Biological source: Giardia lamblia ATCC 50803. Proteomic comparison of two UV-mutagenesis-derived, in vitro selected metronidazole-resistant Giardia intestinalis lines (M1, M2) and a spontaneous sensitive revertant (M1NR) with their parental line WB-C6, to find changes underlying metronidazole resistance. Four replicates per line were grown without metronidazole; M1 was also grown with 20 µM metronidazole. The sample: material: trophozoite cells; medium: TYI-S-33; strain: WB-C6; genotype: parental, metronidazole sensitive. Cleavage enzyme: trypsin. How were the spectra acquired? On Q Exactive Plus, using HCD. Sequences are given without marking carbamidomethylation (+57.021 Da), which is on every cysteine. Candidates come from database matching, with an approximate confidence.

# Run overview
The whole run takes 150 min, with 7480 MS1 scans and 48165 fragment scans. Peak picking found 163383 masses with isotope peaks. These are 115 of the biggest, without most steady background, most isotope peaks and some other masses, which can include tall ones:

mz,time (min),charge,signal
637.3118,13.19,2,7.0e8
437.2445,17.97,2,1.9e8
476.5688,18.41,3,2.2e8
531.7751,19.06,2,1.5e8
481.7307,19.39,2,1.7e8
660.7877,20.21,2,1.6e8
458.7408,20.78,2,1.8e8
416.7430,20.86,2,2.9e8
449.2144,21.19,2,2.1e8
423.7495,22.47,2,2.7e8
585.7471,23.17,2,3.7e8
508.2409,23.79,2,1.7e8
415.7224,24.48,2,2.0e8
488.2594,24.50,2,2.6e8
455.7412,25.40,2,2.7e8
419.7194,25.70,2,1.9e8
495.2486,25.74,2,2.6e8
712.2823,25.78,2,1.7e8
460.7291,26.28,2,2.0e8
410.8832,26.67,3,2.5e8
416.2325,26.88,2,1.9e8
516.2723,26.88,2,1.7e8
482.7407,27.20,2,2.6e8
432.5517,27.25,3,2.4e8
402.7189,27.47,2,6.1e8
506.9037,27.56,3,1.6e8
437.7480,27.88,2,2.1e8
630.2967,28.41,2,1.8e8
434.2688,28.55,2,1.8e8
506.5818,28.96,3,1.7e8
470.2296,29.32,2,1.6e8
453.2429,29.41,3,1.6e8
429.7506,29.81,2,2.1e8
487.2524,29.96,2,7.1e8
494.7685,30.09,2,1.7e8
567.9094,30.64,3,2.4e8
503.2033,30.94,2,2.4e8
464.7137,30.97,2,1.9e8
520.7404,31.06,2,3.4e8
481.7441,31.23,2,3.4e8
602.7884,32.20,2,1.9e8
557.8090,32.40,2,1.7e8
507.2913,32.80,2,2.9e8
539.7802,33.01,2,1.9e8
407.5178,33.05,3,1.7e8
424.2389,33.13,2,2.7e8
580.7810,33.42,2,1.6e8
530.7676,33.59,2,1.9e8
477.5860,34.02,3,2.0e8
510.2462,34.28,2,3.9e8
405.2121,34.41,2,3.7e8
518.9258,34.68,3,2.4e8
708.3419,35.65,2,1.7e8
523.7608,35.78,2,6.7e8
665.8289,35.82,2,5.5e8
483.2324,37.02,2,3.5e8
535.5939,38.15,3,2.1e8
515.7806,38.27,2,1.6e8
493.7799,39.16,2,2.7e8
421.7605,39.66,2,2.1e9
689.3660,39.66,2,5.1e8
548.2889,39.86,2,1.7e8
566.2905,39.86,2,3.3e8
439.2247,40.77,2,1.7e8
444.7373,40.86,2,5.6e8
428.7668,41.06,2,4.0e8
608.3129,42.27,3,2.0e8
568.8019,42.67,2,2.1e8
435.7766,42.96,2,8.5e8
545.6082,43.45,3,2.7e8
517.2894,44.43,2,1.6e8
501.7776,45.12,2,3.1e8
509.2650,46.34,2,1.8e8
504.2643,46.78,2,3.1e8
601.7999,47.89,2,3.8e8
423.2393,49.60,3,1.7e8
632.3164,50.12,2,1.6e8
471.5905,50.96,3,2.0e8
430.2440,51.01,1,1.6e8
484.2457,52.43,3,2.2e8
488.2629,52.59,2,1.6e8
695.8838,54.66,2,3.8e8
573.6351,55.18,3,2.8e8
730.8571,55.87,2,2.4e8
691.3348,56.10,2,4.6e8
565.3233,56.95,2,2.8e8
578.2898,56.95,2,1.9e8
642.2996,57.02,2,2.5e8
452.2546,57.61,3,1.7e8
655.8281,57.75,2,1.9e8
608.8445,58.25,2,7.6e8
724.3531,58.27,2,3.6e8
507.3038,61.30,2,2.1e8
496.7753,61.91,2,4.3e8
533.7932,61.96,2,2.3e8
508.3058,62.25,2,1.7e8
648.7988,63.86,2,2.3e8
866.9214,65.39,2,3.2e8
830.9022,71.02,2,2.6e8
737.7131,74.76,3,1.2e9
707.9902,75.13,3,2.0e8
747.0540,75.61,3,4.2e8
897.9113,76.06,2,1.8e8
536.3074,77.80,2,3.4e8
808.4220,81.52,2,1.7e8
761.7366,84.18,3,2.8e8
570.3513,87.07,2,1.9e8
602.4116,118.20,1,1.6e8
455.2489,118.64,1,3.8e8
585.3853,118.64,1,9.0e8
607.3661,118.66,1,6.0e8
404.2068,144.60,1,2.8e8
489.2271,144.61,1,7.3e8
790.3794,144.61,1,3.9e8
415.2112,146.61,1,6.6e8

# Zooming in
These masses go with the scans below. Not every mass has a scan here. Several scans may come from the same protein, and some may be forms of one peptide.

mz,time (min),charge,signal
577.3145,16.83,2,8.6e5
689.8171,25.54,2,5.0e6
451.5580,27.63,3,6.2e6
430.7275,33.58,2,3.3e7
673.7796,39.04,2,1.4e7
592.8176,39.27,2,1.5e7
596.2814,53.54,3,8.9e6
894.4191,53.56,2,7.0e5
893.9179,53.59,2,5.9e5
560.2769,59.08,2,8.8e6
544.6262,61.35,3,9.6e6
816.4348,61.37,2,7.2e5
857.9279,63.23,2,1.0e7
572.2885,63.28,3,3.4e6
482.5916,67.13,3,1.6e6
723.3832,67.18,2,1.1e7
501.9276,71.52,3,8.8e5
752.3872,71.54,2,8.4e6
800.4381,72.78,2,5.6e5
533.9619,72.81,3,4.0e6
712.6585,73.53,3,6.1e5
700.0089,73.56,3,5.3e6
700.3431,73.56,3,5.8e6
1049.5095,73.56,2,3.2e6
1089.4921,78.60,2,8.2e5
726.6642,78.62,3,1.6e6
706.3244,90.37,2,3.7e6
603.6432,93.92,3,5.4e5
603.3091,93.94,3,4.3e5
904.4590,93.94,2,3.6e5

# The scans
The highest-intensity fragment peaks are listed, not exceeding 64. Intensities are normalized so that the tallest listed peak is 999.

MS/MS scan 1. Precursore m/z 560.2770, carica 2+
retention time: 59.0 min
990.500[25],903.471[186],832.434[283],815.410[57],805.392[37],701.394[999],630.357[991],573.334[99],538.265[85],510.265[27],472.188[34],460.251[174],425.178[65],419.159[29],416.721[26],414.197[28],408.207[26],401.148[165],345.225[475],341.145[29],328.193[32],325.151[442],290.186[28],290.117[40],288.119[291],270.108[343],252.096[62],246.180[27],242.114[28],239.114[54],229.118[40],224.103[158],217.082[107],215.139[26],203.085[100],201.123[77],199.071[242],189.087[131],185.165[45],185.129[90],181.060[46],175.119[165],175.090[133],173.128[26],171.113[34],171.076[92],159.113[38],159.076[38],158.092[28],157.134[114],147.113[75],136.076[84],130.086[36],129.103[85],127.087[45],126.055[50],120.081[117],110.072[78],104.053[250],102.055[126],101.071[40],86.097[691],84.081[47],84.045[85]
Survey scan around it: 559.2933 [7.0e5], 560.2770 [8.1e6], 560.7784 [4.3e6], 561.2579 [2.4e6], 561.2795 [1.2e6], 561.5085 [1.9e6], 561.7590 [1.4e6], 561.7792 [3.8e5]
Candidates: {"ESAMAGLDGLR": "99%"}
From: Uncharacterized protein (GL50803_0017249, A8BAF5)
Fragment annotation: {"y1": 175.119, "y3": 345.225, "y4": 460.251, "y5": 573.334, "y6": 630.357, "y7": 701.394, "y8": 832.434, "y8++": 416.721, "y9": 903.471, "y10": 990.500, "b2": 217.082, "b3": 288.119, "b4": 419.159, "y1-NH3": 158.092, "y8-NH3": 815.410, "y8-NH3++": 408.207, "b2-H2O": 199.071, "b3-H2O": 270.108, "b4-H2O": 401.148, "b5-H2O": 472.188, "a1": 102.055, "a2": 189.087, "internal SA": 159.076, "internal GL": 171.113, "internal AM-CO": 175.090, "internal LD-CO": 201.123, "internal AM": 203.085, "internal LD": 229.118, "internal SAM": 290.117, "Imm-E-H2O": 84.045, "Imm-L/I": 86.097, "Imm-M": 104.053}

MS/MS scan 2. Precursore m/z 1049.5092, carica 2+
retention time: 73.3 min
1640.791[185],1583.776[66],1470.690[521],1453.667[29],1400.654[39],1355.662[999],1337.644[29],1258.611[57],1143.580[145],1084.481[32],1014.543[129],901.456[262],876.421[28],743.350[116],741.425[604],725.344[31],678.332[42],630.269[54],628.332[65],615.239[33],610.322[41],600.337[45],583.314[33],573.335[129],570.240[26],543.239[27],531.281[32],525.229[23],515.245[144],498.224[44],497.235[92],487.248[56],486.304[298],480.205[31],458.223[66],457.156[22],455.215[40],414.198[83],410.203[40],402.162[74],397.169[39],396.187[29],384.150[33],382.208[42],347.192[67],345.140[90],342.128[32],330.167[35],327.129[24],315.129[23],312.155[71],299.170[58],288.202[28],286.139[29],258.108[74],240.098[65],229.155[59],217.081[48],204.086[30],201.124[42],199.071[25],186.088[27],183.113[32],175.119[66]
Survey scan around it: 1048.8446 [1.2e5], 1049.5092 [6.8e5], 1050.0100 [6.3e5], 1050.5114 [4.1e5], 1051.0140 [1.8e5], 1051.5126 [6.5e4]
Candidates: {"ISEQGIDPDELCPASPTLR": "99%"}
From: Uncharacterized protein (GL50803_0017249, A8BAF5)
Fragment annotation: {"y1": 175.119, "y2": 288.202, "y4": 486.304, "y5": 573.335, "y7": 741.425, "y8": 901.456, "y9": 1014.543, "y10": 1143.580, "y11": 1258.611, "y12": 1355.662, "y12++": 678.332, "y13": 1470.690, "y14": 1583.776, "y15": 1640.791, "b2": 201.124, "b3": 330.167, "b4": 458.223, "b5": 515.245, "b6": 628.332, "b7": 743.350, "b10": 1084.481, "y12-H2O": 1337.644, "y13-NH3": 1453.667, "y16-NH3++": 876.421, "b2-H2O": 183.113, "b3-H2O": 312.155, "b5-H2O": 497.235, "b5-NH3": 498.224, "b6-H2O": 610.322, "b7-H2O": 725.344, "a5": 487.248, "a6": 600.337, "internal QG": 186.088, "internal SE-H2O": 199.071, "internal SE": 217.081, "internal EQ-H2O": 240.098, "internal EQ": 258.108, "internal GID": 286.139, "internal QGI": 299.170, "internal EQG": 315.129, "internal SEQ-H2O": 327.129, "internal PDE": 342.128, "internal SEQ": 345.140, "internal SEQG": 402.162, "internal QGID": 414.198, "internal PDEL": 455.215, "internal DPDE": 457.156}

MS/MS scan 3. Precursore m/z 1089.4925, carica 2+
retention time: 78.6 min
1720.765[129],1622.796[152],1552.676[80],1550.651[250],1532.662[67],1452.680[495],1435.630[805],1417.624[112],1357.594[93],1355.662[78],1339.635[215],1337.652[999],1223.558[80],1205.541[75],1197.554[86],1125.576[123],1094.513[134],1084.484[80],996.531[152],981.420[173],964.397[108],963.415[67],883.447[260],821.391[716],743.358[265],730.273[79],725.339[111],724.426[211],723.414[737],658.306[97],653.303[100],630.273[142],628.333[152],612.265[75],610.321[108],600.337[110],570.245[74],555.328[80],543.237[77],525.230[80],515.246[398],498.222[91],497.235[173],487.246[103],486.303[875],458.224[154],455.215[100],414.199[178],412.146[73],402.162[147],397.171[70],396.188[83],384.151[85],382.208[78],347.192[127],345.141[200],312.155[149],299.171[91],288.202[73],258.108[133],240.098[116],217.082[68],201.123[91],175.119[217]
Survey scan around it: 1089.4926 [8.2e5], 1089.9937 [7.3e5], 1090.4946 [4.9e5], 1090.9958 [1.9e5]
Compared with scan 2, the neutral mass is about 79.97 Da heavier. The peaks in common include that scan's b4, b5, b6, b7, b10, y1, y2 and y4. Moved by the same mass: scan 2's y5 to 653.303, y7 to 821.391, y8 to 981.420, y9 to 1094.513, y10 to 1223.558.
Candidates: {"ISEQGIDPDELCPAS(+79.97)PTLR": "99%"}
From: Uncharacterized protein (GL50803_0017249, A8BAF5)
Fragment annotation: {"y1": 175.119, "y2": 288.202, "y4": 486.303, "y5": 653.303, "y7": 821.391, "y8": 981.420, "y9": 1094.513, "y10": 1223.558, "y12": 1435.630, "y13": 1550.651, "y15": 1720.765, "b2": 201.123, "b4": 458.224, "b5": 515.246, "b6": 628.333, "b7": 743.358, "b10": 1084.484, "b11": 1197.554, "b12": 1357.594, "y5-H3PO4": 555.328, "y7-H3PO4": 723.414, "y8-H3PO4": 883.447, "y8-H2O": 963.415, "y8-NH3": 964.397, "y9-H3PO4": 996.531, "y10-H3PO4": 1125.576, "y10-H2O": 1205.541, "y12-H3PO4": 1337.652, "y12-H2O": 1417.624, "y13-H3PO4": 1452.680, "y13-H2O": 1532.662, "y15-H3PO4": 1622.796, "b3-H2O": 312.155, "b5-H2O": 497.235, "b5-NH3": 498.222, "b6-H2O": 610.321, "b7-H2O": 725.339, "a6": 600.337, "internal SE": 217.082, "internal EQ-H2O": 240.098, "internal EQ": 258.108, "internal QGI": 299.171, "internal SEQ": 345.141, "internal SEQG": 402.162, "internal QGID": 414.199, "internal PDEL": 455.215}

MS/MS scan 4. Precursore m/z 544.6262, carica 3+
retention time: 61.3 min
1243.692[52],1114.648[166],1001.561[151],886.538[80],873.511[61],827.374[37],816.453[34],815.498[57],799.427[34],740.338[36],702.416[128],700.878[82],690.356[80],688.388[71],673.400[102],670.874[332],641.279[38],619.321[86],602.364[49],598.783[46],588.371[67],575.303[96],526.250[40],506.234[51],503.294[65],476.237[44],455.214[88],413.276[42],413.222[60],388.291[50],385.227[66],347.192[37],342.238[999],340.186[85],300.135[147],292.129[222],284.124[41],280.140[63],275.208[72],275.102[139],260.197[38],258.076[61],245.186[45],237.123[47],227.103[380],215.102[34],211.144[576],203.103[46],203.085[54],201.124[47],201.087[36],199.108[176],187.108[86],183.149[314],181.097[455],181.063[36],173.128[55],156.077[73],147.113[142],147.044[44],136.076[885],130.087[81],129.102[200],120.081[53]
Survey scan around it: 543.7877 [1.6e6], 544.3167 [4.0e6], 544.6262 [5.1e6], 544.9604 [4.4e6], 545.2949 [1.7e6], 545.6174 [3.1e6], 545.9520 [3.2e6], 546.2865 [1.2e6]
Candidates: {"YQPEIDALNAEIKK": "99%"}
From: Uncharacterized protein (GL50803_0017249, A8BAF5)
Fragment annotation: {"y1": 147.113, "y2": 275.208, "y3": 388.291, "y5": 588.371, "y6": 702.416, "y7": 815.498, "y8": 886.538, "y9": 1001.561, "y10": 1114.648, "y11": 1243.692, "y12++": 670.874, "b2": 292.129, "y1-H2O": 129.102, "y1-NH3": 130.087, "b2-NH3": 275.102, "internal PEI": 340.186, "internal PEID": 455.214, "internal PEIDA": 526.250, "Imm-Y": 136.076}
Further peaks fit a co-eluting peptide: AHAPELAEQLVEAEK (3+), giving b3 280.140, y3 347.192, y4 476.237, b5 506.234, y5 575.303, b6 619.321, y6 688.388, b7 690.356

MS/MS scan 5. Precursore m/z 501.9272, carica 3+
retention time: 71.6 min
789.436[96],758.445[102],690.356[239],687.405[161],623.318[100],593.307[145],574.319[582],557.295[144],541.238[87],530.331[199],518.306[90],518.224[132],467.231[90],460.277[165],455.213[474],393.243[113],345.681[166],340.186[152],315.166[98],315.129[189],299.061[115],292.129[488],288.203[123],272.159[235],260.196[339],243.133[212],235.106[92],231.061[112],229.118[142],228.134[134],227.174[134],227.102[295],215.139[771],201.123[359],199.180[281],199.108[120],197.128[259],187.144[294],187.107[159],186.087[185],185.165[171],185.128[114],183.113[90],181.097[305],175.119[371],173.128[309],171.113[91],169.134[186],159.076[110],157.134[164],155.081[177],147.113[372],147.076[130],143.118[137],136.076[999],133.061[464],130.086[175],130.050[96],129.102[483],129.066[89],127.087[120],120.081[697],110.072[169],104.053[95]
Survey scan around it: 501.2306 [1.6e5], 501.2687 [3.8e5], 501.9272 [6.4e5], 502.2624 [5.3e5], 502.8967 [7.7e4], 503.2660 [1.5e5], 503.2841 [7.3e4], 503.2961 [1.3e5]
Relative to scan 4, the neutral mass is about 128.10 Da lighter. The peaks in common include that scan's b2 and y1. Moved by the same mass: scan 4's y3 to 260.196 (y2 here), y5 to 460.277 (y4 here), y6 to 574.319 (y5 here), y7 to 687.405 (y6 here), y8 to 758.445 (y7 here).
Candidates: {"YQPEIDALNAEIK": "99%"}
From: Uncharacterized protein (GL50803_0017249, A8BAF5)
Fragment annotation: {"y1": 147.113, "y2": 260.196, "y4": 460.277, "y5": 574.319, "y6": 687.405, "y7": 758.445, "b2": 292.129, "b4": 518.224, "y1-H2O": 129.102, "y1-NH3": 130.086, "y5-NH3": 557.295, "internal NAE": 315.129, "internal PEI": 340.186, "internal PEID": 455.213, "Imm-Y": 136.076}

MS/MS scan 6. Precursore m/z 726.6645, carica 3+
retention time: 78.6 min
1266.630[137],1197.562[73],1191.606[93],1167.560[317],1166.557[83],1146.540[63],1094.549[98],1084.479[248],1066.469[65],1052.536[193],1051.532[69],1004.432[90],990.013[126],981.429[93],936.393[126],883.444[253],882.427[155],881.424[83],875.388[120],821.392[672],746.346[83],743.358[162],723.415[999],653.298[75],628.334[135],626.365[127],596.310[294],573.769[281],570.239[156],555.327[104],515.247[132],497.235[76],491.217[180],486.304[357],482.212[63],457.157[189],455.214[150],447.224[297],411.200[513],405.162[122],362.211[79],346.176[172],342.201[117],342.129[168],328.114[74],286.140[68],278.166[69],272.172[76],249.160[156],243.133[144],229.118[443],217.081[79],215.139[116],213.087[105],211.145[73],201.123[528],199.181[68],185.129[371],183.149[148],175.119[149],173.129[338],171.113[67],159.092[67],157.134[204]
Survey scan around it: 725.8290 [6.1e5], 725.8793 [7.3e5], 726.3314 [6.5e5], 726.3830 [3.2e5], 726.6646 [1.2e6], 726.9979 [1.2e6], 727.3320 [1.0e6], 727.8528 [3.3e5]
The same neutral mass as scan 3, at another charge and at about the same time. The peaks in common include that scan's b7, b10, b11, y1, y4, y5, y7 and y8.
Candidates: {"ISEQGIDPDELCPAS(+79.97)PTLR": "99%"}
From: Uncharacterized protein (GL50803_0017249, A8BAF5)
Fragment annotation: {"y1": 175.119, "y4": 486.304, "y5": 653.298, "y7": 821.392, "y7++": 411.200, "y8": 981.429, "y8++": 491.217, "b2": 201.123, "b5": 515.247, "b6": 628.334, "b7": 743.358, "b10": 1084.479, "b11": 1197.562, "y5-H3PO4": 555.327, "y5-H3PO4++": 278.166, "y6-H3PO4": 626.365, "y7-H3PO4": 723.415, "y7-H3PO4++": 362.211, "y8-H3PO4": 883.444, "y8-H2O++": 482.212, "b5-H2O": 497.235, "b10-H2O": 1066.469, "a2": 173.129, "internal GI": 171.113, "internal DP": 213.087, "internal TL": 215.139, "internal SE": 217.081, "internal ID": 229.118, "internal EL": 243.133, "internal GID": 286.140, "internal DPD": 328.114, "internal PDE": 342.129, "internal PDEL": 455.214, "internal DPDE": 457.157}

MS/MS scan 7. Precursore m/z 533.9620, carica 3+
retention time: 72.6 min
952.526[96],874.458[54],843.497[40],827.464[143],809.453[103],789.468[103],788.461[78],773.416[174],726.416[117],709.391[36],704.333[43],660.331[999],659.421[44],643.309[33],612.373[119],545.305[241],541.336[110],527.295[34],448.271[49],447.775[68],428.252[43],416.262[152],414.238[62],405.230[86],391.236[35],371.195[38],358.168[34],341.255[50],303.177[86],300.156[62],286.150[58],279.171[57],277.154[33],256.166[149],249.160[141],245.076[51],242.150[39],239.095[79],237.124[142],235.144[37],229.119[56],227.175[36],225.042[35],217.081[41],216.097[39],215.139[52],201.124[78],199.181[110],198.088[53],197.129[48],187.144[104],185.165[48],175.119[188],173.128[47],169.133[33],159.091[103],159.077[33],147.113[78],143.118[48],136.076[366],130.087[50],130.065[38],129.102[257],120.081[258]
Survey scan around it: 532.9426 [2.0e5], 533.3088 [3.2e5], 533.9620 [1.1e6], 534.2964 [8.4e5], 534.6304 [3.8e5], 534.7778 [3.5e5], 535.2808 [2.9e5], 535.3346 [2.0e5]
Candidates: {"KIADLANTIDELQR": "99%"}
From: Uncharacterized protein (GL50803_0017249, A8BAF5)
Fragment annotation: {"y1": 175.119, "y2": 303.177, "y3": 416.262, "y4": 545.305, "y5": 660.331, "y6": 773.416, "y7": 874.458, "b4": 428.252, "b5": 541.336, "b6": 612.373, "b7": 726.416, "b8": 827.464, "b8++": 414.238, "y2-NH3": 286.150, "y4-H2O": 527.295, "y5-NH3": 643.309, "b7-NH3": 709.391, "b8-H2O": 809.453, "b8-H2O++": 405.230, "internal TI-CO": 187.144, "internal TI-H2O": 197.129, "internal NT-H2O": 198.088, "internal DL-CO": 201.124, "internal TI": 215.139, "internal NT": 216.097, "internal DE-CO": 217.081, "internal DL": 229.119, "internal LQ": 242.150, "internal DE": 245.076, "internal IAD": 300.156, "internal ELQ": 371.195}

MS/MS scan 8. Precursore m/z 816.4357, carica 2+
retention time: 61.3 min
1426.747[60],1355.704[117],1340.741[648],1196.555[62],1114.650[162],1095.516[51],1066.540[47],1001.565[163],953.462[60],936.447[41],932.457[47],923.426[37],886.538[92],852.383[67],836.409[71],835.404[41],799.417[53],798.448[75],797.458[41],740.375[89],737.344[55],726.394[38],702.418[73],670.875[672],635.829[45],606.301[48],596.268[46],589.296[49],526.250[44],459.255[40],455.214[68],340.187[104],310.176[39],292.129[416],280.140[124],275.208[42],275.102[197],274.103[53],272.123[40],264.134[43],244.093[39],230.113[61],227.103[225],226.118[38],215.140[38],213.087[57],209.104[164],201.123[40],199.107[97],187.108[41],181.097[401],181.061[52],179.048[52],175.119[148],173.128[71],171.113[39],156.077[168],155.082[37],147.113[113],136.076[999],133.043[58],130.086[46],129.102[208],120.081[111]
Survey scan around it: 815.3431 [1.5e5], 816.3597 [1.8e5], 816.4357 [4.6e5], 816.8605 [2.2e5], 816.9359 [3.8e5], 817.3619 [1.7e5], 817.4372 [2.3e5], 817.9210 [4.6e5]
The same neutral mass as scan 4, at another charge and at about the same time. Recurring here: that scan's b2, y1, y2, y6, y8, y9, y10 and y12++.
Candidates: {"YQPEIDALNAEIKK": "99%"}
From: Uncharacterized protein (GL50803_0017249, A8BAF5)
Fragment annotation: {"y1": 147.113, "y2": 275.208, "y6": 702.418, "y8": 886.538, "y9": 1001.565, "y10": 1114.650, "y12": 1340.741, "y12++": 670.875, "b2": 292.129, "y1-H2O": 129.102, "y1-NH3": 130.086, "y13-NH3++": 726.394, "b2-NH3": 275.102, "a2": 264.134, "internal PE-CO": 199.107, "internal QP": 226.118, "internal PE": 227.103, "internal PEI": 340.187, "internal PEID": 455.214, "internal PEIDA": 526.250, "Imm-Y": 136.076}

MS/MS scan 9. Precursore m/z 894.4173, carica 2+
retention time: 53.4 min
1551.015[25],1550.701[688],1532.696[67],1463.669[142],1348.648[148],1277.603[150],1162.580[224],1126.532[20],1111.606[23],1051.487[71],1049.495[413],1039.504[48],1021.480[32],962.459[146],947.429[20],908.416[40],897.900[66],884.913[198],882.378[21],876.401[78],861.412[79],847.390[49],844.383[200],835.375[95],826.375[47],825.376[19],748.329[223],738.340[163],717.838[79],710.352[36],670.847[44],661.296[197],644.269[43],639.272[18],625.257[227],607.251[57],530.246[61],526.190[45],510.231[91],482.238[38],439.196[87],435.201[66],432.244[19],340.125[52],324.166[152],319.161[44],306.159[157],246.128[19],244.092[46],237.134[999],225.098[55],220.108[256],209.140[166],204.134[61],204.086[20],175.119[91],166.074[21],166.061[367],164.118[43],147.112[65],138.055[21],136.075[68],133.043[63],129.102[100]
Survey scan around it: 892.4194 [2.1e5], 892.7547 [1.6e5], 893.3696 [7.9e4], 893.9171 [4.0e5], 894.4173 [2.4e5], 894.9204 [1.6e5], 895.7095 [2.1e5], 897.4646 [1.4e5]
Candidates: {"VHSDADISTLSPEEMR with an M+1 precursor": "99%"}
From: Uncharacterized protein (GL50803_0017249, A8BAF5)
Fragment annotation: {"y1": 175.119, "y2": 306.159, "y3": 435.201, "y5": 661.296, "y6": 748.329, "y7": 861.412, "y8": 962.459, "y9": 1049.495, "y10": 1162.580, "y11": 1277.603, "y12": 1348.648, "y13": 1463.669, "y14": 1550.701, "y15++": 844.383, "b2": 237.134, "b3": 324.166, "b4": 439.196, "b5": 510.231, "b6": 625.257, "b7": 738.340, "b8": 825.376, "b10": 1039.504, "b11": 1126.532, "y5-NH3": 644.269, "y14-H2O": 1532.696, "y15-H2O++": 835.375, "b6-H2O": 607.251, "b9-H2O": 908.416, "a2": 209.140, "a5": 482.238, "prec-H2O++": 884.913, "internal HS": 225.098, "internal HSD": 340.125, "b8 iso1": 826.375}

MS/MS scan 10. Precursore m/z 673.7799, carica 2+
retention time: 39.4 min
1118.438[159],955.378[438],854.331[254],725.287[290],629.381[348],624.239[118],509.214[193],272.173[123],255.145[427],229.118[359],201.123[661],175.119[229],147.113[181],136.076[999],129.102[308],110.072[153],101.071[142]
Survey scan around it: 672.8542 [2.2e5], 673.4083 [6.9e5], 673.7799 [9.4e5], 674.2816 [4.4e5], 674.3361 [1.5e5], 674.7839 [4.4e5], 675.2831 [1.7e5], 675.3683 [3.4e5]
Candidates: {"DLYTETDSSCR": "99%"}
From: Uncharacterized protein (GL50803_0017249, A8BAF5)
Fragment annotation: {"y1": 175.119, "y4": 509.214, "y5": 624.239, "y6": 725.287, "y7": 854.331, "y8": 955.378, "y9": 1118.438, "b2": 229.118, "a2": 201.123, "Imm-Y": 136.076}

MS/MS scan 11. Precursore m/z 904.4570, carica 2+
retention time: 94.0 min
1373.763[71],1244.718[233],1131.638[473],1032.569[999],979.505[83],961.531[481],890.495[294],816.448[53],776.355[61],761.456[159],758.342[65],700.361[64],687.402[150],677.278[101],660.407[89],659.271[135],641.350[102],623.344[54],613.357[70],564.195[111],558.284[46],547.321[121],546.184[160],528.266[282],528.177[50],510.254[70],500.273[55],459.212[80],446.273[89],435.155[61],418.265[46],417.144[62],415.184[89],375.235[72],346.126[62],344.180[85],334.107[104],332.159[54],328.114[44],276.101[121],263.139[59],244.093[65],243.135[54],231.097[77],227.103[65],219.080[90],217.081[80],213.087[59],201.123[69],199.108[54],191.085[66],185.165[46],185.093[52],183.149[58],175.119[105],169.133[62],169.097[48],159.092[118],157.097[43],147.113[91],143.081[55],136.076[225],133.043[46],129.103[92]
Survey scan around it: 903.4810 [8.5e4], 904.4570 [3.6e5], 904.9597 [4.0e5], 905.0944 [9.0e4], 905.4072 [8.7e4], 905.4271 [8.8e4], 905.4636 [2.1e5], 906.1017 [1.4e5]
Candidates: {"SMDTELVAAETLTATVR": "99%"}
From: Uncharacterized protein (GL50803_0017249, A8BAF5)
Fragment annotation: {"y1": 175.119, "y3": 375.235, "y4": 446.273, "y5": 547.321, "y6": 660.407, "y7": 761.456, "y8": 890.495, "y9": 961.531, "y10": 1032.569, "y11": 1131.638, "y12": 1244.718, "y13": 1373.763, "b2": 219.080, "b3": 334.107, "b4": 435.155, "b5": 564.195, "b6": 677.278, "b7": 776.355, "b4-H2O": 417.144, "b5-H2O": 546.184, "b6-H2O": 659.271, "b7-H2O": 758.342, "a2": 191.085, "internal AA": 143.081, "internal TV": 201.123, "internal TE-H2O": 213.087, "internal DT": 217.081, "internal TE": 231.097, "internal EL": 243.135, "internal DTE-H2O": 328.114, "internal TEL": 344.180, "internal DTE": 346.126, "internal DTEL": 459.212}

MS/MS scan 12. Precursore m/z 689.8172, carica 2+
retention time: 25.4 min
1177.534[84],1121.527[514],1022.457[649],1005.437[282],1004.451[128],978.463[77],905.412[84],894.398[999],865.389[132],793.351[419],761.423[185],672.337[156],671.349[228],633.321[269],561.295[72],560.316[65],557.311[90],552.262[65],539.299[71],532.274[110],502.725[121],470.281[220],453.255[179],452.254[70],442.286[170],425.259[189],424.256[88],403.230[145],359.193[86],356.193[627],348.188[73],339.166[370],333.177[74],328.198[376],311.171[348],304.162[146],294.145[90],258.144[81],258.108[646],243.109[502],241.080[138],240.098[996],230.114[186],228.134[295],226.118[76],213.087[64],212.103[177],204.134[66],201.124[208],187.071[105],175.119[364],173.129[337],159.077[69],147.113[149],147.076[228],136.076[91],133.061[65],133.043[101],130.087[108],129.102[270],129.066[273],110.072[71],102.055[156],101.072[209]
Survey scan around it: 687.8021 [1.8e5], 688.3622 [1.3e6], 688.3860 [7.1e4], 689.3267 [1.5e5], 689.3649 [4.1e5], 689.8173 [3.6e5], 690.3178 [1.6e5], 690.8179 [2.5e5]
Candidates: {"EQVQTCTEVER": "99%"}
From: Uncharacterized protein (GL50803_0017249, A8BAF5)
Fragment annotation: {"y1": 175.119, "y2": 304.162, "y3": 403.230, "y4": 532.274, "y5": 633.321, "y6": 793.351, "y7": 894.398, "y8": 1022.457, "y9": 1121.527, "b2": 258.108, "y8-H2O": 1004.451, "y8-NH3": 1005.437, "y8-H2O++": 502.725, "y9-H2O++": 552.262, "b2-H2O": 240.098, "b2-NH3": 241.080, "b3-H2O": 339.166, "a1": 102.055, "a2": 230.114, "internal QV": 228.134, "internal QVQ": 356.193, "Imm-Q": 101.072, "Imm-C(cam)": 133.043}

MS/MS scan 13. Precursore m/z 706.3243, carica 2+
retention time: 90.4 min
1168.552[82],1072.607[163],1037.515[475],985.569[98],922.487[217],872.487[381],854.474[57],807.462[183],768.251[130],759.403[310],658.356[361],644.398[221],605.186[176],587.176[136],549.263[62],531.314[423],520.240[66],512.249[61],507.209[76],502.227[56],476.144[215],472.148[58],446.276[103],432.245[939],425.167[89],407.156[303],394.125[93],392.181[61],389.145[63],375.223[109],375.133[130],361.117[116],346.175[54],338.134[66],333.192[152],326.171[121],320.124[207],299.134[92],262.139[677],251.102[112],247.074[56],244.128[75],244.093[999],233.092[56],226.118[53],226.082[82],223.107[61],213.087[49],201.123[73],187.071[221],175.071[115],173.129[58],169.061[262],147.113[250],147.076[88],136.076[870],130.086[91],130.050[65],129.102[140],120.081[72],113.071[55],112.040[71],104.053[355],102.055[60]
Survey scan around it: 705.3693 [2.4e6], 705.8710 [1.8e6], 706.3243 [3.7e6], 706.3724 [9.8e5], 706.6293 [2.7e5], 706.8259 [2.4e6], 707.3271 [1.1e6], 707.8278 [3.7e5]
Candidates: {"(+42.01)-SGGMDDYLVGIDK": "99%"}
From: Uncharacterized protein (GL50803_0017249, A8BAF5)
Fragment annotation: {"y1": 147.113, "y2": 262.139, "y3": 375.223, "y4": 432.245, "y5": 531.314, "y6": 644.398, "y7": 807.462, "y8": 922.487, "y9": 1037.515, "y10": 1168.552, "b1": 130.050, "b2": 187.071, "b3": 244.093, "b4": 375.133, "b6": 605.186, "b7": 768.251, "y1-H2O": 129.102, "y1-NH3": 130.086, "y2-H2O": 244.128, "b2-H2O": 169.061, "b3-H2O": 226.082, "b5-H2O": 472.148, "b6-H2O": 587.176, "a1": 102.055, "internal MD": 247.074, "internal GGMD": 361.117, "internal DYL": 392.181, "internal DDY": 394.125, "internal DDYL": 507.209, "Imm-M": 104.053, "Imm-Y": 136.076}

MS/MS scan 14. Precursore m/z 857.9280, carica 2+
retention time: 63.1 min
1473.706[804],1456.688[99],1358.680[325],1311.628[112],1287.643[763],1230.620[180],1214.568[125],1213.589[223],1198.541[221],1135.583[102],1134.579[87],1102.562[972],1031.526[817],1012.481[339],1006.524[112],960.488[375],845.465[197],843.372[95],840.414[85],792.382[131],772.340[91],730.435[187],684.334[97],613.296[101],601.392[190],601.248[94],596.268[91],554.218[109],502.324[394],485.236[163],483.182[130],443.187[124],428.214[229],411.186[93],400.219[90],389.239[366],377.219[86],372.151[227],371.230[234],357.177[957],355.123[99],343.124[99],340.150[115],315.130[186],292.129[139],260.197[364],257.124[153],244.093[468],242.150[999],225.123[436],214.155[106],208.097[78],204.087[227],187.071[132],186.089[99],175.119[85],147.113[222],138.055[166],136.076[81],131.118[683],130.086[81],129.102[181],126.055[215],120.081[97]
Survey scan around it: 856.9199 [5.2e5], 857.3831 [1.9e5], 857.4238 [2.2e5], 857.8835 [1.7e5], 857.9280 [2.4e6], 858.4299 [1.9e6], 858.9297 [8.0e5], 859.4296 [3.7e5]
Candidates: {"LQDAGQAADDEVIELK": "99%"}
From: Uncharacterized protein (GL50803_0017249, A8BAF5)
Fragment annotation: {"y1": 147.113, "y2": 260.197, "y3": 389.239, "y4": 502.324, "y5": 601.392, "y6": 730.435, "y7": 845.465, "y8": 960.488, "y9": 1031.526, "y10": 1102.562, "y11": 1230.620, "y12": 1287.643, "y13": 1358.680, "y14": 1473.706, "b2": 242.150, "b3": 357.177, "b4": 428.214, "b5": 485.236, "b6": 613.296, "b7": 684.334, "y1-H2O": 129.102, "y1-NH3": 130.086, "y3-H2O": 371.230, "y11-NH3": 1213.589, "y14-NH3": 1456.688, "y15-H2O++": 792.382, "b2-NH3": 225.123, "b3-NH3": 340.150, "b4-NH3": 411.186, "b6-NH3": 596.268, "a2": 214.155, "a4": 400.219, "internal GQ": 186.089, "internal DA": 187.071, "internal QD": 244.093, "internal AGQ": 257.124, "internal QDA": 315.130, "internal QDAG": 372.151}

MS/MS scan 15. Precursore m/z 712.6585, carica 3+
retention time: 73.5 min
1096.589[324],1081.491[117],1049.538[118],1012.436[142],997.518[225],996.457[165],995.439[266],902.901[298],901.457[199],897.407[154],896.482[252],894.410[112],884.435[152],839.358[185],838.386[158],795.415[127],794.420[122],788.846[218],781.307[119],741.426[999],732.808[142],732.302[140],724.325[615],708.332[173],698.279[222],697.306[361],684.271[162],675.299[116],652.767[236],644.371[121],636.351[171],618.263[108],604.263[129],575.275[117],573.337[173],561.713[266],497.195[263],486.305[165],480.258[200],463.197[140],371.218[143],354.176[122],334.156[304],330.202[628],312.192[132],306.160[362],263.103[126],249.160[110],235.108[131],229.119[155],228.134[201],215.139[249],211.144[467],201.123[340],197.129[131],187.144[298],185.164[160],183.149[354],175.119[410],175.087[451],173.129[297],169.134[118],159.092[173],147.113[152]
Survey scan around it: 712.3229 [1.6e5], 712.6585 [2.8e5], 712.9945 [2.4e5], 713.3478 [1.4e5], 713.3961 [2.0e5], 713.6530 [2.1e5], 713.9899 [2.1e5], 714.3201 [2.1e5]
Candidates: {"ISEQGIDPDELCPASPTLR and a calcium ion in place of two protons (+37.947 Da), position not fixed by the fragments": "40%"}
From: Uncharacterized protein (GL50803_0017249, A8BAF5), if the peptide is right
Fragment annotation: {"y1": 175.119, "y4": 486.305, "y5": 573.337, "y6": 644.371, "y7": 741.426, "y7++": 371.218, "y8": 901.457, "b2": 201.123, "b7": 781.307, "y8-NH3": 884.435, "y9-NH3": 997.518, "a2": 173.129, "internal PTL": 312.192}

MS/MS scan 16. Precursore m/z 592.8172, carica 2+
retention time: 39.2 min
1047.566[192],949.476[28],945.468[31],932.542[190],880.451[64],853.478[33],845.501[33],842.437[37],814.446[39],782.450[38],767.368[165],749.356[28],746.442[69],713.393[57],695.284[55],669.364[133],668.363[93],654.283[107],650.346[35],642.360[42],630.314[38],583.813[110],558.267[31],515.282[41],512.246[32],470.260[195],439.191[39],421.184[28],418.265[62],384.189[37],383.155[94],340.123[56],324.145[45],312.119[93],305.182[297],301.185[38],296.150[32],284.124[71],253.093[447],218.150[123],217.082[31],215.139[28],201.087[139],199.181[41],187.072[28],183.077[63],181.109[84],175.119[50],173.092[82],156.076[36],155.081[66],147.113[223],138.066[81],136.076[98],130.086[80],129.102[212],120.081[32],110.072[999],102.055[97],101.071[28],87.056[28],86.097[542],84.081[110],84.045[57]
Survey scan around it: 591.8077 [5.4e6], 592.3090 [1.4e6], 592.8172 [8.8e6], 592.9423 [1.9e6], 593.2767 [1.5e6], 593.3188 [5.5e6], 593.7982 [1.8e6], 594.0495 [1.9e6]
Candidates: {"HDSVTNLISAK": "99%"}
From: Uncharacterized protein (GL50803_0017249, A8BAF5)
Fragment annotation: {"y1": 147.113, "y2": 218.150, "y3": 305.182, "y4": 418.265, "y7": 746.442, "y8": 845.501, "y9": 932.542, "y10": 1047.566, "b2": 253.093, "b3": 340.123, "b4": 439.191, "b6": 654.283, "b7": 767.368, "b7++": 384.189, "b8": 880.451, "y1-H2O": 129.102, "y1-NH3": 130.086, "y10-H2O++": 515.282, "b4-H2O": 421.184, "b7-H2O": 749.356, "b9-H2O": 949.476, "prec-H2O++": 583.813, "Imm-K-NH3": 84.081, "Imm-L/I": 86.097, "Imm-N": 87.056, "Imm-H": 110.072}

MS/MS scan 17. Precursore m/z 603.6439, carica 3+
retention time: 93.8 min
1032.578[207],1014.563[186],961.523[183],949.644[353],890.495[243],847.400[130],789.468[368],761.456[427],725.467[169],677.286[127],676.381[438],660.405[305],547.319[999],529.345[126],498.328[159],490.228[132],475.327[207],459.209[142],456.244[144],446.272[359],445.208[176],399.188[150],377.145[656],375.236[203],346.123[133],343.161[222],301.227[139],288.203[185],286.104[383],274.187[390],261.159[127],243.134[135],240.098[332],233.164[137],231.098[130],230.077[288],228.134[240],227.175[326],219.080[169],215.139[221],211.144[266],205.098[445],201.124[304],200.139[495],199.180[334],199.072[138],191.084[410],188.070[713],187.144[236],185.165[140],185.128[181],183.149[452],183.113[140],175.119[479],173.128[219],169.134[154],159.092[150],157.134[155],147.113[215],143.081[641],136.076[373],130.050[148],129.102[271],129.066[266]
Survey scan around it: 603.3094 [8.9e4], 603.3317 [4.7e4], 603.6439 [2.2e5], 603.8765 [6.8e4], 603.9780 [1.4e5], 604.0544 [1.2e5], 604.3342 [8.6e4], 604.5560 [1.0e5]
Candidates: {"SMDTELVAAETLTATVR with an M+1 precursor": "99%"}
From: Uncharacterized protein (GL50803_0017249, A8BAF5)
Fragment annotation: {"y1": 175.119, "y2": 274.187, "y3": 375.236, "y4": 446.272, "y5": 547.319, "y6": 660.405, "y7": 761.456, "y8": 890.495, "y9": 961.523, "y10": 1032.578, "b2": 219.080, "b6": 677.286, "y10-H2O": 1014.563, "a2": 191.084, "internal DTE": 346.123, "internal DTEL": 459.209}

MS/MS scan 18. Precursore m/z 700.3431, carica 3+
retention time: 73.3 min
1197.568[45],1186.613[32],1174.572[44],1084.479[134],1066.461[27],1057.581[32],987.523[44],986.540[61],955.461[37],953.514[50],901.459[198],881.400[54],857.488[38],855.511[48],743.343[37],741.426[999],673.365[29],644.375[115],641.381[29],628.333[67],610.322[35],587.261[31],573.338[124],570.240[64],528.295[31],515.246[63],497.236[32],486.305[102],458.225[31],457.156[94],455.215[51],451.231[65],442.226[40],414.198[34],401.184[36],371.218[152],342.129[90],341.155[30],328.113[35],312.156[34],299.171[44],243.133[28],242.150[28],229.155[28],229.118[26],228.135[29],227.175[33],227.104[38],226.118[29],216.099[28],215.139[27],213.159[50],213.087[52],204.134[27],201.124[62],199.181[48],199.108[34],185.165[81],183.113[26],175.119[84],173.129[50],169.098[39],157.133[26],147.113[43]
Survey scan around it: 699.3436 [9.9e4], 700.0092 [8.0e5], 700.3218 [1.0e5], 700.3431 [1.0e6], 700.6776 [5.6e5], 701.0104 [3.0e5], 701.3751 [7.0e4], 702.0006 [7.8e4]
Candidates: {"ISEQGIDPDELCPASPTLR with an M+1 precursor": "99%"}
From: Uncharacterized protein (GL50803_0017249, A8BAF5)
Fragment annotation: {"y1": 175.119, "y4": 486.305, "y5": 573.338, "y6": 644.375, "y7": 741.426, "y7++": 371.218, "y8": 901.459, "y8++": 451.231, "b2": 201.124, "b4": 458.225, "b5": 515.246, "b6": 628.333, "b10": 1084.479, "b11": 1197.568, "y8-H2O++": 442.226, "b2-H2O": 183.113, "b3-H2O": 312.156, "b5-H2O": 497.236, "b6-H2O": 610.322, "b10-H2O": 1066.461, "a2": 173.129, "internal PA": 169.098, "internal PT": 199.108, "internal DP": 213.087, "internal TL": 215.139, "internal ID": 229.118, "internal EL": 243.133, "internal QGI": 299.171, "internal DPD": 328.113, "internal PDE": 342.129, "internal QGID": 414.198, "internal PDEL": 455.215, "internal DPDE": 457.156}

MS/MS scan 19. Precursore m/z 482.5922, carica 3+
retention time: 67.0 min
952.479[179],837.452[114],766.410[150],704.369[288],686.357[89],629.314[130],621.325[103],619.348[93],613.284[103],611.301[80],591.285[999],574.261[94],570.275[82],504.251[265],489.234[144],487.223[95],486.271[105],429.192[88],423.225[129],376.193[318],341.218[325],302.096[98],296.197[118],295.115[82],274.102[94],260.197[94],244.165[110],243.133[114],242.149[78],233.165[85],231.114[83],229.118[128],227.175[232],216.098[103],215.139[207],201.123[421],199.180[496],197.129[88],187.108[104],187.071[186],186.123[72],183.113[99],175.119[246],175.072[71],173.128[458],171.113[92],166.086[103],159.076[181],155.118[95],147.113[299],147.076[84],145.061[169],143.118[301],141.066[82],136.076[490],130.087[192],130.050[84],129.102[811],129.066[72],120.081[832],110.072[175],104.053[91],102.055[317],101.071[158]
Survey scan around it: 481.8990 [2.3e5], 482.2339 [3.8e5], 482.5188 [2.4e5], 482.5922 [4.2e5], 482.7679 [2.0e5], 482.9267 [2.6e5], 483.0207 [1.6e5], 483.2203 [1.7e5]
Candidates: {"LLEADSLLSQSNR": "99%"}
From: Uncharacterized protein (GL50803_0017249, A8BAF5)
Fragment annotation: {"y1": 175.119, "y3": 376.193, "y4": 504.251, "y5": 591.285, "y6": 704.369, "b2": 227.175, "b6": 629.314, "y4-NH3": 487.223, "y5-NH3": 574.261, "y6-H2O": 686.357, "b6-H2O": 611.301, "a2": 199.180, "internal ADS": 274.102, "Imm-Q": 101.071, "Imm-E": 102.055}

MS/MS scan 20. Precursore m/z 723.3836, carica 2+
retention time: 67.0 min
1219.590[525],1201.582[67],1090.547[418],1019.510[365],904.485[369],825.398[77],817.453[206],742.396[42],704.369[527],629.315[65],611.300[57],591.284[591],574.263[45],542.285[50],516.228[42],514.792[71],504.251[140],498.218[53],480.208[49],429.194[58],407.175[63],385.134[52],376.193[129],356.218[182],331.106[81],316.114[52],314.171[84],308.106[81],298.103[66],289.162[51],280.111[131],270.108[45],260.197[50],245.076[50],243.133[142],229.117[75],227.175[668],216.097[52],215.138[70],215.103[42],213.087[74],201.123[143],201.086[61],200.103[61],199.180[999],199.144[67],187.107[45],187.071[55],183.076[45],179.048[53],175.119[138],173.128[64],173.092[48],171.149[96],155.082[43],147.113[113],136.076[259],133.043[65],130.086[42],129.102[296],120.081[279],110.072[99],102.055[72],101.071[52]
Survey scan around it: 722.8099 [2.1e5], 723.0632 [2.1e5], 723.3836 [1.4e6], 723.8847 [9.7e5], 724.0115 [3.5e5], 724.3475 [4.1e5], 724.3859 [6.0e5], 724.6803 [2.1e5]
The same neutral mass as scan 19, at another charge and at about the same time. Recurring here: that scan's b2, b6, y1, y3, y4, y5 and y6.
Candidates: {"LLEADSLLSQSNR": "99%"}
From: Uncharacterized protein (GL50803_0017249, A8BAF5)
Fragment annotation: {"y1": 175.119, "y2": 289.162, "y3": 376.193, "y4": 504.251, "y5": 591.284, "y6": 704.369, "y7": 817.453, "y8": 904.485, "y9": 1019.510, "y10": 1090.547, "y11": 1219.590, "b2": 227.175, "b3": 356.218, "b5": 542.285, "b6": 629.315, "b7": 742.396, "y5-NH3": 574.263, "y11-H2O": 1201.582, "b6-H2O": 611.300, "a2": 199.180, "internal EA-CO": 173.092, "internal SL-CO": 173.128, "internal EA-H2O": 183.076, "internal AD": 187.071, "internal EA": 201.086, "internal SL": 201.123, "internal LE-CO": 215.138, "internal SQ": 216.097, "internal LE": 243.133, "internal EAD-H2O": 298.103, "internal LEA": 314.171, "internal EAD": 316.114, "Imm-Q": 101.071, "Imm-E": 102.055}

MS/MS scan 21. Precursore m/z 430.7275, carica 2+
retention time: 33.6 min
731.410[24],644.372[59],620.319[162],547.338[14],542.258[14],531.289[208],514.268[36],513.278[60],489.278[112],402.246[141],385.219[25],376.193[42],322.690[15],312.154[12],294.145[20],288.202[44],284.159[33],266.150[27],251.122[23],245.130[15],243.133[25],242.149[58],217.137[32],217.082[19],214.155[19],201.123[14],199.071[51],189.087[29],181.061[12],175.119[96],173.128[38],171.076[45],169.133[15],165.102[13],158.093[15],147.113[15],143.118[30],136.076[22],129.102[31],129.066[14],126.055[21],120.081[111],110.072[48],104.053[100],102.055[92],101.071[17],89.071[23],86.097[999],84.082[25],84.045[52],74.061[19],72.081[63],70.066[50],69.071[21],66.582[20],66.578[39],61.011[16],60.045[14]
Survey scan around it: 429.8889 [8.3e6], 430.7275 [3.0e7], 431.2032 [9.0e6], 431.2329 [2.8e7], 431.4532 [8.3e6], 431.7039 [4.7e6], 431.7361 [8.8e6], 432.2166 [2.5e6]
Candidates: {"ESIENLR": "95%"}
From: Uncharacterized protein (GL50803_0017249, A8BAF5)
Fragment annotation: {"y1": 175.119, "y2": 288.202, "y3": 402.246, "y4": 531.289, "y4++": 266.150, "y5": 644.372, "y5++": 322.690, "y6": 731.410, "b2": 217.082, "y1-NH3": 158.093, "y3-NH3": 385.219, "y4-H2O": 513.278, "b2-H2O": 199.071, "b3-H2O": 312.154, "a1": 102.055, "a2": 189.087, "internal SI-CO": 173.128, "internal SI": 201.123, "internal IE": 243.133, "Imm-S": 60.045, "Imm-E-H2O": 84.045, "Imm-L/I": 86.097}
Further peaks fit a co-eluting peptide: AGIMLNSR (2+), giving b2 129.066, b3 242.149, y3 376.193, y4 489.278, y5 620.319

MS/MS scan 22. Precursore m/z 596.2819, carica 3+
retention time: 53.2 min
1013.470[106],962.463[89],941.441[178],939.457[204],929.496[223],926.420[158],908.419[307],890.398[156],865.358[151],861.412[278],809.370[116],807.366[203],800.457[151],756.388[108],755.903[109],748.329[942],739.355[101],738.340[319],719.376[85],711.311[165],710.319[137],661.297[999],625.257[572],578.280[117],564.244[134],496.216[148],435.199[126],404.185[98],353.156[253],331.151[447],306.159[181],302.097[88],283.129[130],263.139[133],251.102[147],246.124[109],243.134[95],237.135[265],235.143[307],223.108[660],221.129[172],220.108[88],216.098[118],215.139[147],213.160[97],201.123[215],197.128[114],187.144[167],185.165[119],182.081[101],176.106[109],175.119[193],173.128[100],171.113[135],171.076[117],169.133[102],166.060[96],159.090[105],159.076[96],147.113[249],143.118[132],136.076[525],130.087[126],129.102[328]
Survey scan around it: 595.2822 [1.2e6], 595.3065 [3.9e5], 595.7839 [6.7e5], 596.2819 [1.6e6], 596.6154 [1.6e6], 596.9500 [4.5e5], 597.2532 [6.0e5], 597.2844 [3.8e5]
Candidates: {"VHSDADISTLSPEEMR": "99%"}
From: Uncharacterized protein (GL50803_0017249, A8BAF5)
Fragment annotation: {"y1": 175.119, "y2": 306.159, "y3": 435.199, "y4": 564.244, "y5": 661.297, "y5++": 331.151, "y6": 748.329, "y7": 861.412, "y8": 962.463, "b2": 237.135, "b6": 625.257, "b7": 738.340, "b9": 926.420, "b8-H2O": 807.366, "b8-H2O++": 404.185, "internal IS-CO": 173.128, "internal TL-CO": 187.144, "internal TL-H2O": 197.128, "internal IS": 201.123, "internal TL": 215.139, "internal DAD": 302.097}

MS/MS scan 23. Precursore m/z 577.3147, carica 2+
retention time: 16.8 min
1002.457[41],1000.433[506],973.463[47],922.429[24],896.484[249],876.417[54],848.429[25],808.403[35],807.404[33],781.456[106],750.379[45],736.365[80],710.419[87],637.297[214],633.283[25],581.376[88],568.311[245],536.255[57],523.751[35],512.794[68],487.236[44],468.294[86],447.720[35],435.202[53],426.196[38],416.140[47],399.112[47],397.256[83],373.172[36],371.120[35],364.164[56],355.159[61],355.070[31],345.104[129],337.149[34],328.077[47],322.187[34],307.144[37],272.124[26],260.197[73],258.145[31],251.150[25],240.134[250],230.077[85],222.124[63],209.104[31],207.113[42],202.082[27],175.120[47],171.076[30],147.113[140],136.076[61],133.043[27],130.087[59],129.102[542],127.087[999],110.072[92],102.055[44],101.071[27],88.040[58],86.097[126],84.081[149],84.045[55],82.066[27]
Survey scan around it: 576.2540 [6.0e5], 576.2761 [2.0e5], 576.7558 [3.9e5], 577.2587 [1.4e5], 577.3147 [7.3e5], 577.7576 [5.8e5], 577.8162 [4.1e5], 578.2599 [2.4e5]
Candidates: {"EKDAEIAHLK": "99%"}
From: Uncharacterized protein (GL50803_0017249, A8BAF5)
Fragment annotation: {"y1": 147.113, "y2": 260.197, "y3": 397.256, "y4": 468.294, "y5": 581.376, "y6": 710.419, "y7": 781.456, "y8": 896.484, "y9++": 512.794, "b2": 258.145, "b3": 373.172, "b8++": 447.720, "y1-H2O": 129.102, "y1-NH3": 130.087, "b2-H2O": 240.134, "b3-H2O": 355.159, "b4-H2O": 426.196, "b8-H2O": 876.417, "a1": 102.055, "prec-H2O++": 568.311, "internal IAH": 322.187, "Imm-E-H2O": 84.045, "Imm-K-NH3": 84.081, "Imm-L/I": 86.097, "Imm-D": 88.040, "Imm-H": 110.072}

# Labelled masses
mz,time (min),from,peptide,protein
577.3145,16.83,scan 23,EKDAEIAHLK,Uncharacterized protein (A8BAF5)
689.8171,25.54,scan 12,EQVQTCTEVER,Uncharacterized protein (A8BAF5)
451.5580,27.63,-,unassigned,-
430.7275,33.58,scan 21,ESIENLR,Uncharacterized protein (A8BAF5)
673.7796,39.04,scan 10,DLYTETDSSCR,Uncharacterized protein (A8BAF5)
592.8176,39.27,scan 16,HDSVTNLISAK,Uncharacterized protein (A8BAF5)
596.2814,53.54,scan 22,VHSDADISTLSPEEMR,Uncharacterized protein (A8BAF5)
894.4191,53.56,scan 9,VHSDADISTLSPEEMR with an M+1 precursor,Uncharacterized protein (A8BAF5)
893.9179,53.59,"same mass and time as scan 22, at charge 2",VHSDADISTLSPEEMR,Uncharacterized protein (A8BAF5)
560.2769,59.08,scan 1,ESAMAGLDGLR,Uncharacterized protein (A8BAF5)
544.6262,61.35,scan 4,YQPEIDALNAEIKK,Uncharacterized protein (A8BAF5)
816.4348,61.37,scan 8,YQPEIDALNAEIKK,Uncharacterized protein (A8BAF5)
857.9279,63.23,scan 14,LQDAGQAADDEVIELK,Uncharacterized protein (A8BAF5)
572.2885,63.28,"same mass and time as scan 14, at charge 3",LQDAGQAADDEVIELK,Uncharacterized protein (A8BAF5)
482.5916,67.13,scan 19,LLEADSLLSQSNR,Uncharacterized protein (A8BAF5)
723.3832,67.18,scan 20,LLEADSLLSQSNR,Uncharacterized protein (A8BAF5)
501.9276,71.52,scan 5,YQPEIDALNAEIK,Uncharacterized protein (A8BAF5)
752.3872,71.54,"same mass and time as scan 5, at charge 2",YQPEIDALNAEIK,Uncharacterized protein (A8BAF5)
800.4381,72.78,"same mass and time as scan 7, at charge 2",KIADLANTIDELQR,Uncharacterized protein (A8BAF5)
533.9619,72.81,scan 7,KIADLANTIDELQR,Uncharacterized protein (A8BAF5)
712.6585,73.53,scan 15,ISEQGIDPDELCPASPTLR with a calcium ion in place of two protons (+37.947 Da); the site is not settled (only a guess),"Uncharacterized protein (A8BAF5), if the peptide is right"
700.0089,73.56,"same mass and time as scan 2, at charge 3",ISEQGIDPDELCPASPTLR,Uncharacterized protein (A8BAF5)
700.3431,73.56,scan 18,ISEQGIDPDELCPASPTLR with an M+1 precursor,Uncharacterized protein (A8BAF5)
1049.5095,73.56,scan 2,ISEQGIDPDELCPASPTLR,Uncharacterized protein (A8BAF5)
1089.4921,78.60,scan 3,ISEQGIDPDELCPAS(+79.97)PTLR,Uncharacterized protein (A8BAF5)
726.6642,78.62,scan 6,ISEQGIDPDELCPAS(+79.97)PTLR,Uncharacterized protein (A8BAF5)
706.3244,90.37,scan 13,(+42.01)-SGGMDDYLVGIDK,Uncharacterized protein (A8BAF5)
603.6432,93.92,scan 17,SMDTELVAAETLTATVR with an M+1 precursor,Uncharacterized protein (A8BAF5)
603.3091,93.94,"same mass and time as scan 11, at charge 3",SMDTELVAAETLTATVR,Uncharacterized protein (A8BAF5)
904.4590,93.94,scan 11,SMDTELVAAETLTATVR,Uncharacterized protein (A8BAF5)

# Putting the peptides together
- Scans 1, 2, 3, 4, 5, 6, 7, 8, 9, 10, 11, 12, 13, 14, 16, 17, 18, 19, 20, 21, 22 and 23: 15 peptides of Uncharacterized protein (GL50803_0017249, A8BAF5). These scans cover residues 2-14, 43-53, 59-77, 97-130, 151-179, 200-221, 234-249, 291-304, 307-317 and 323-336 of its 1675 residues. Scan 15 may belong here too.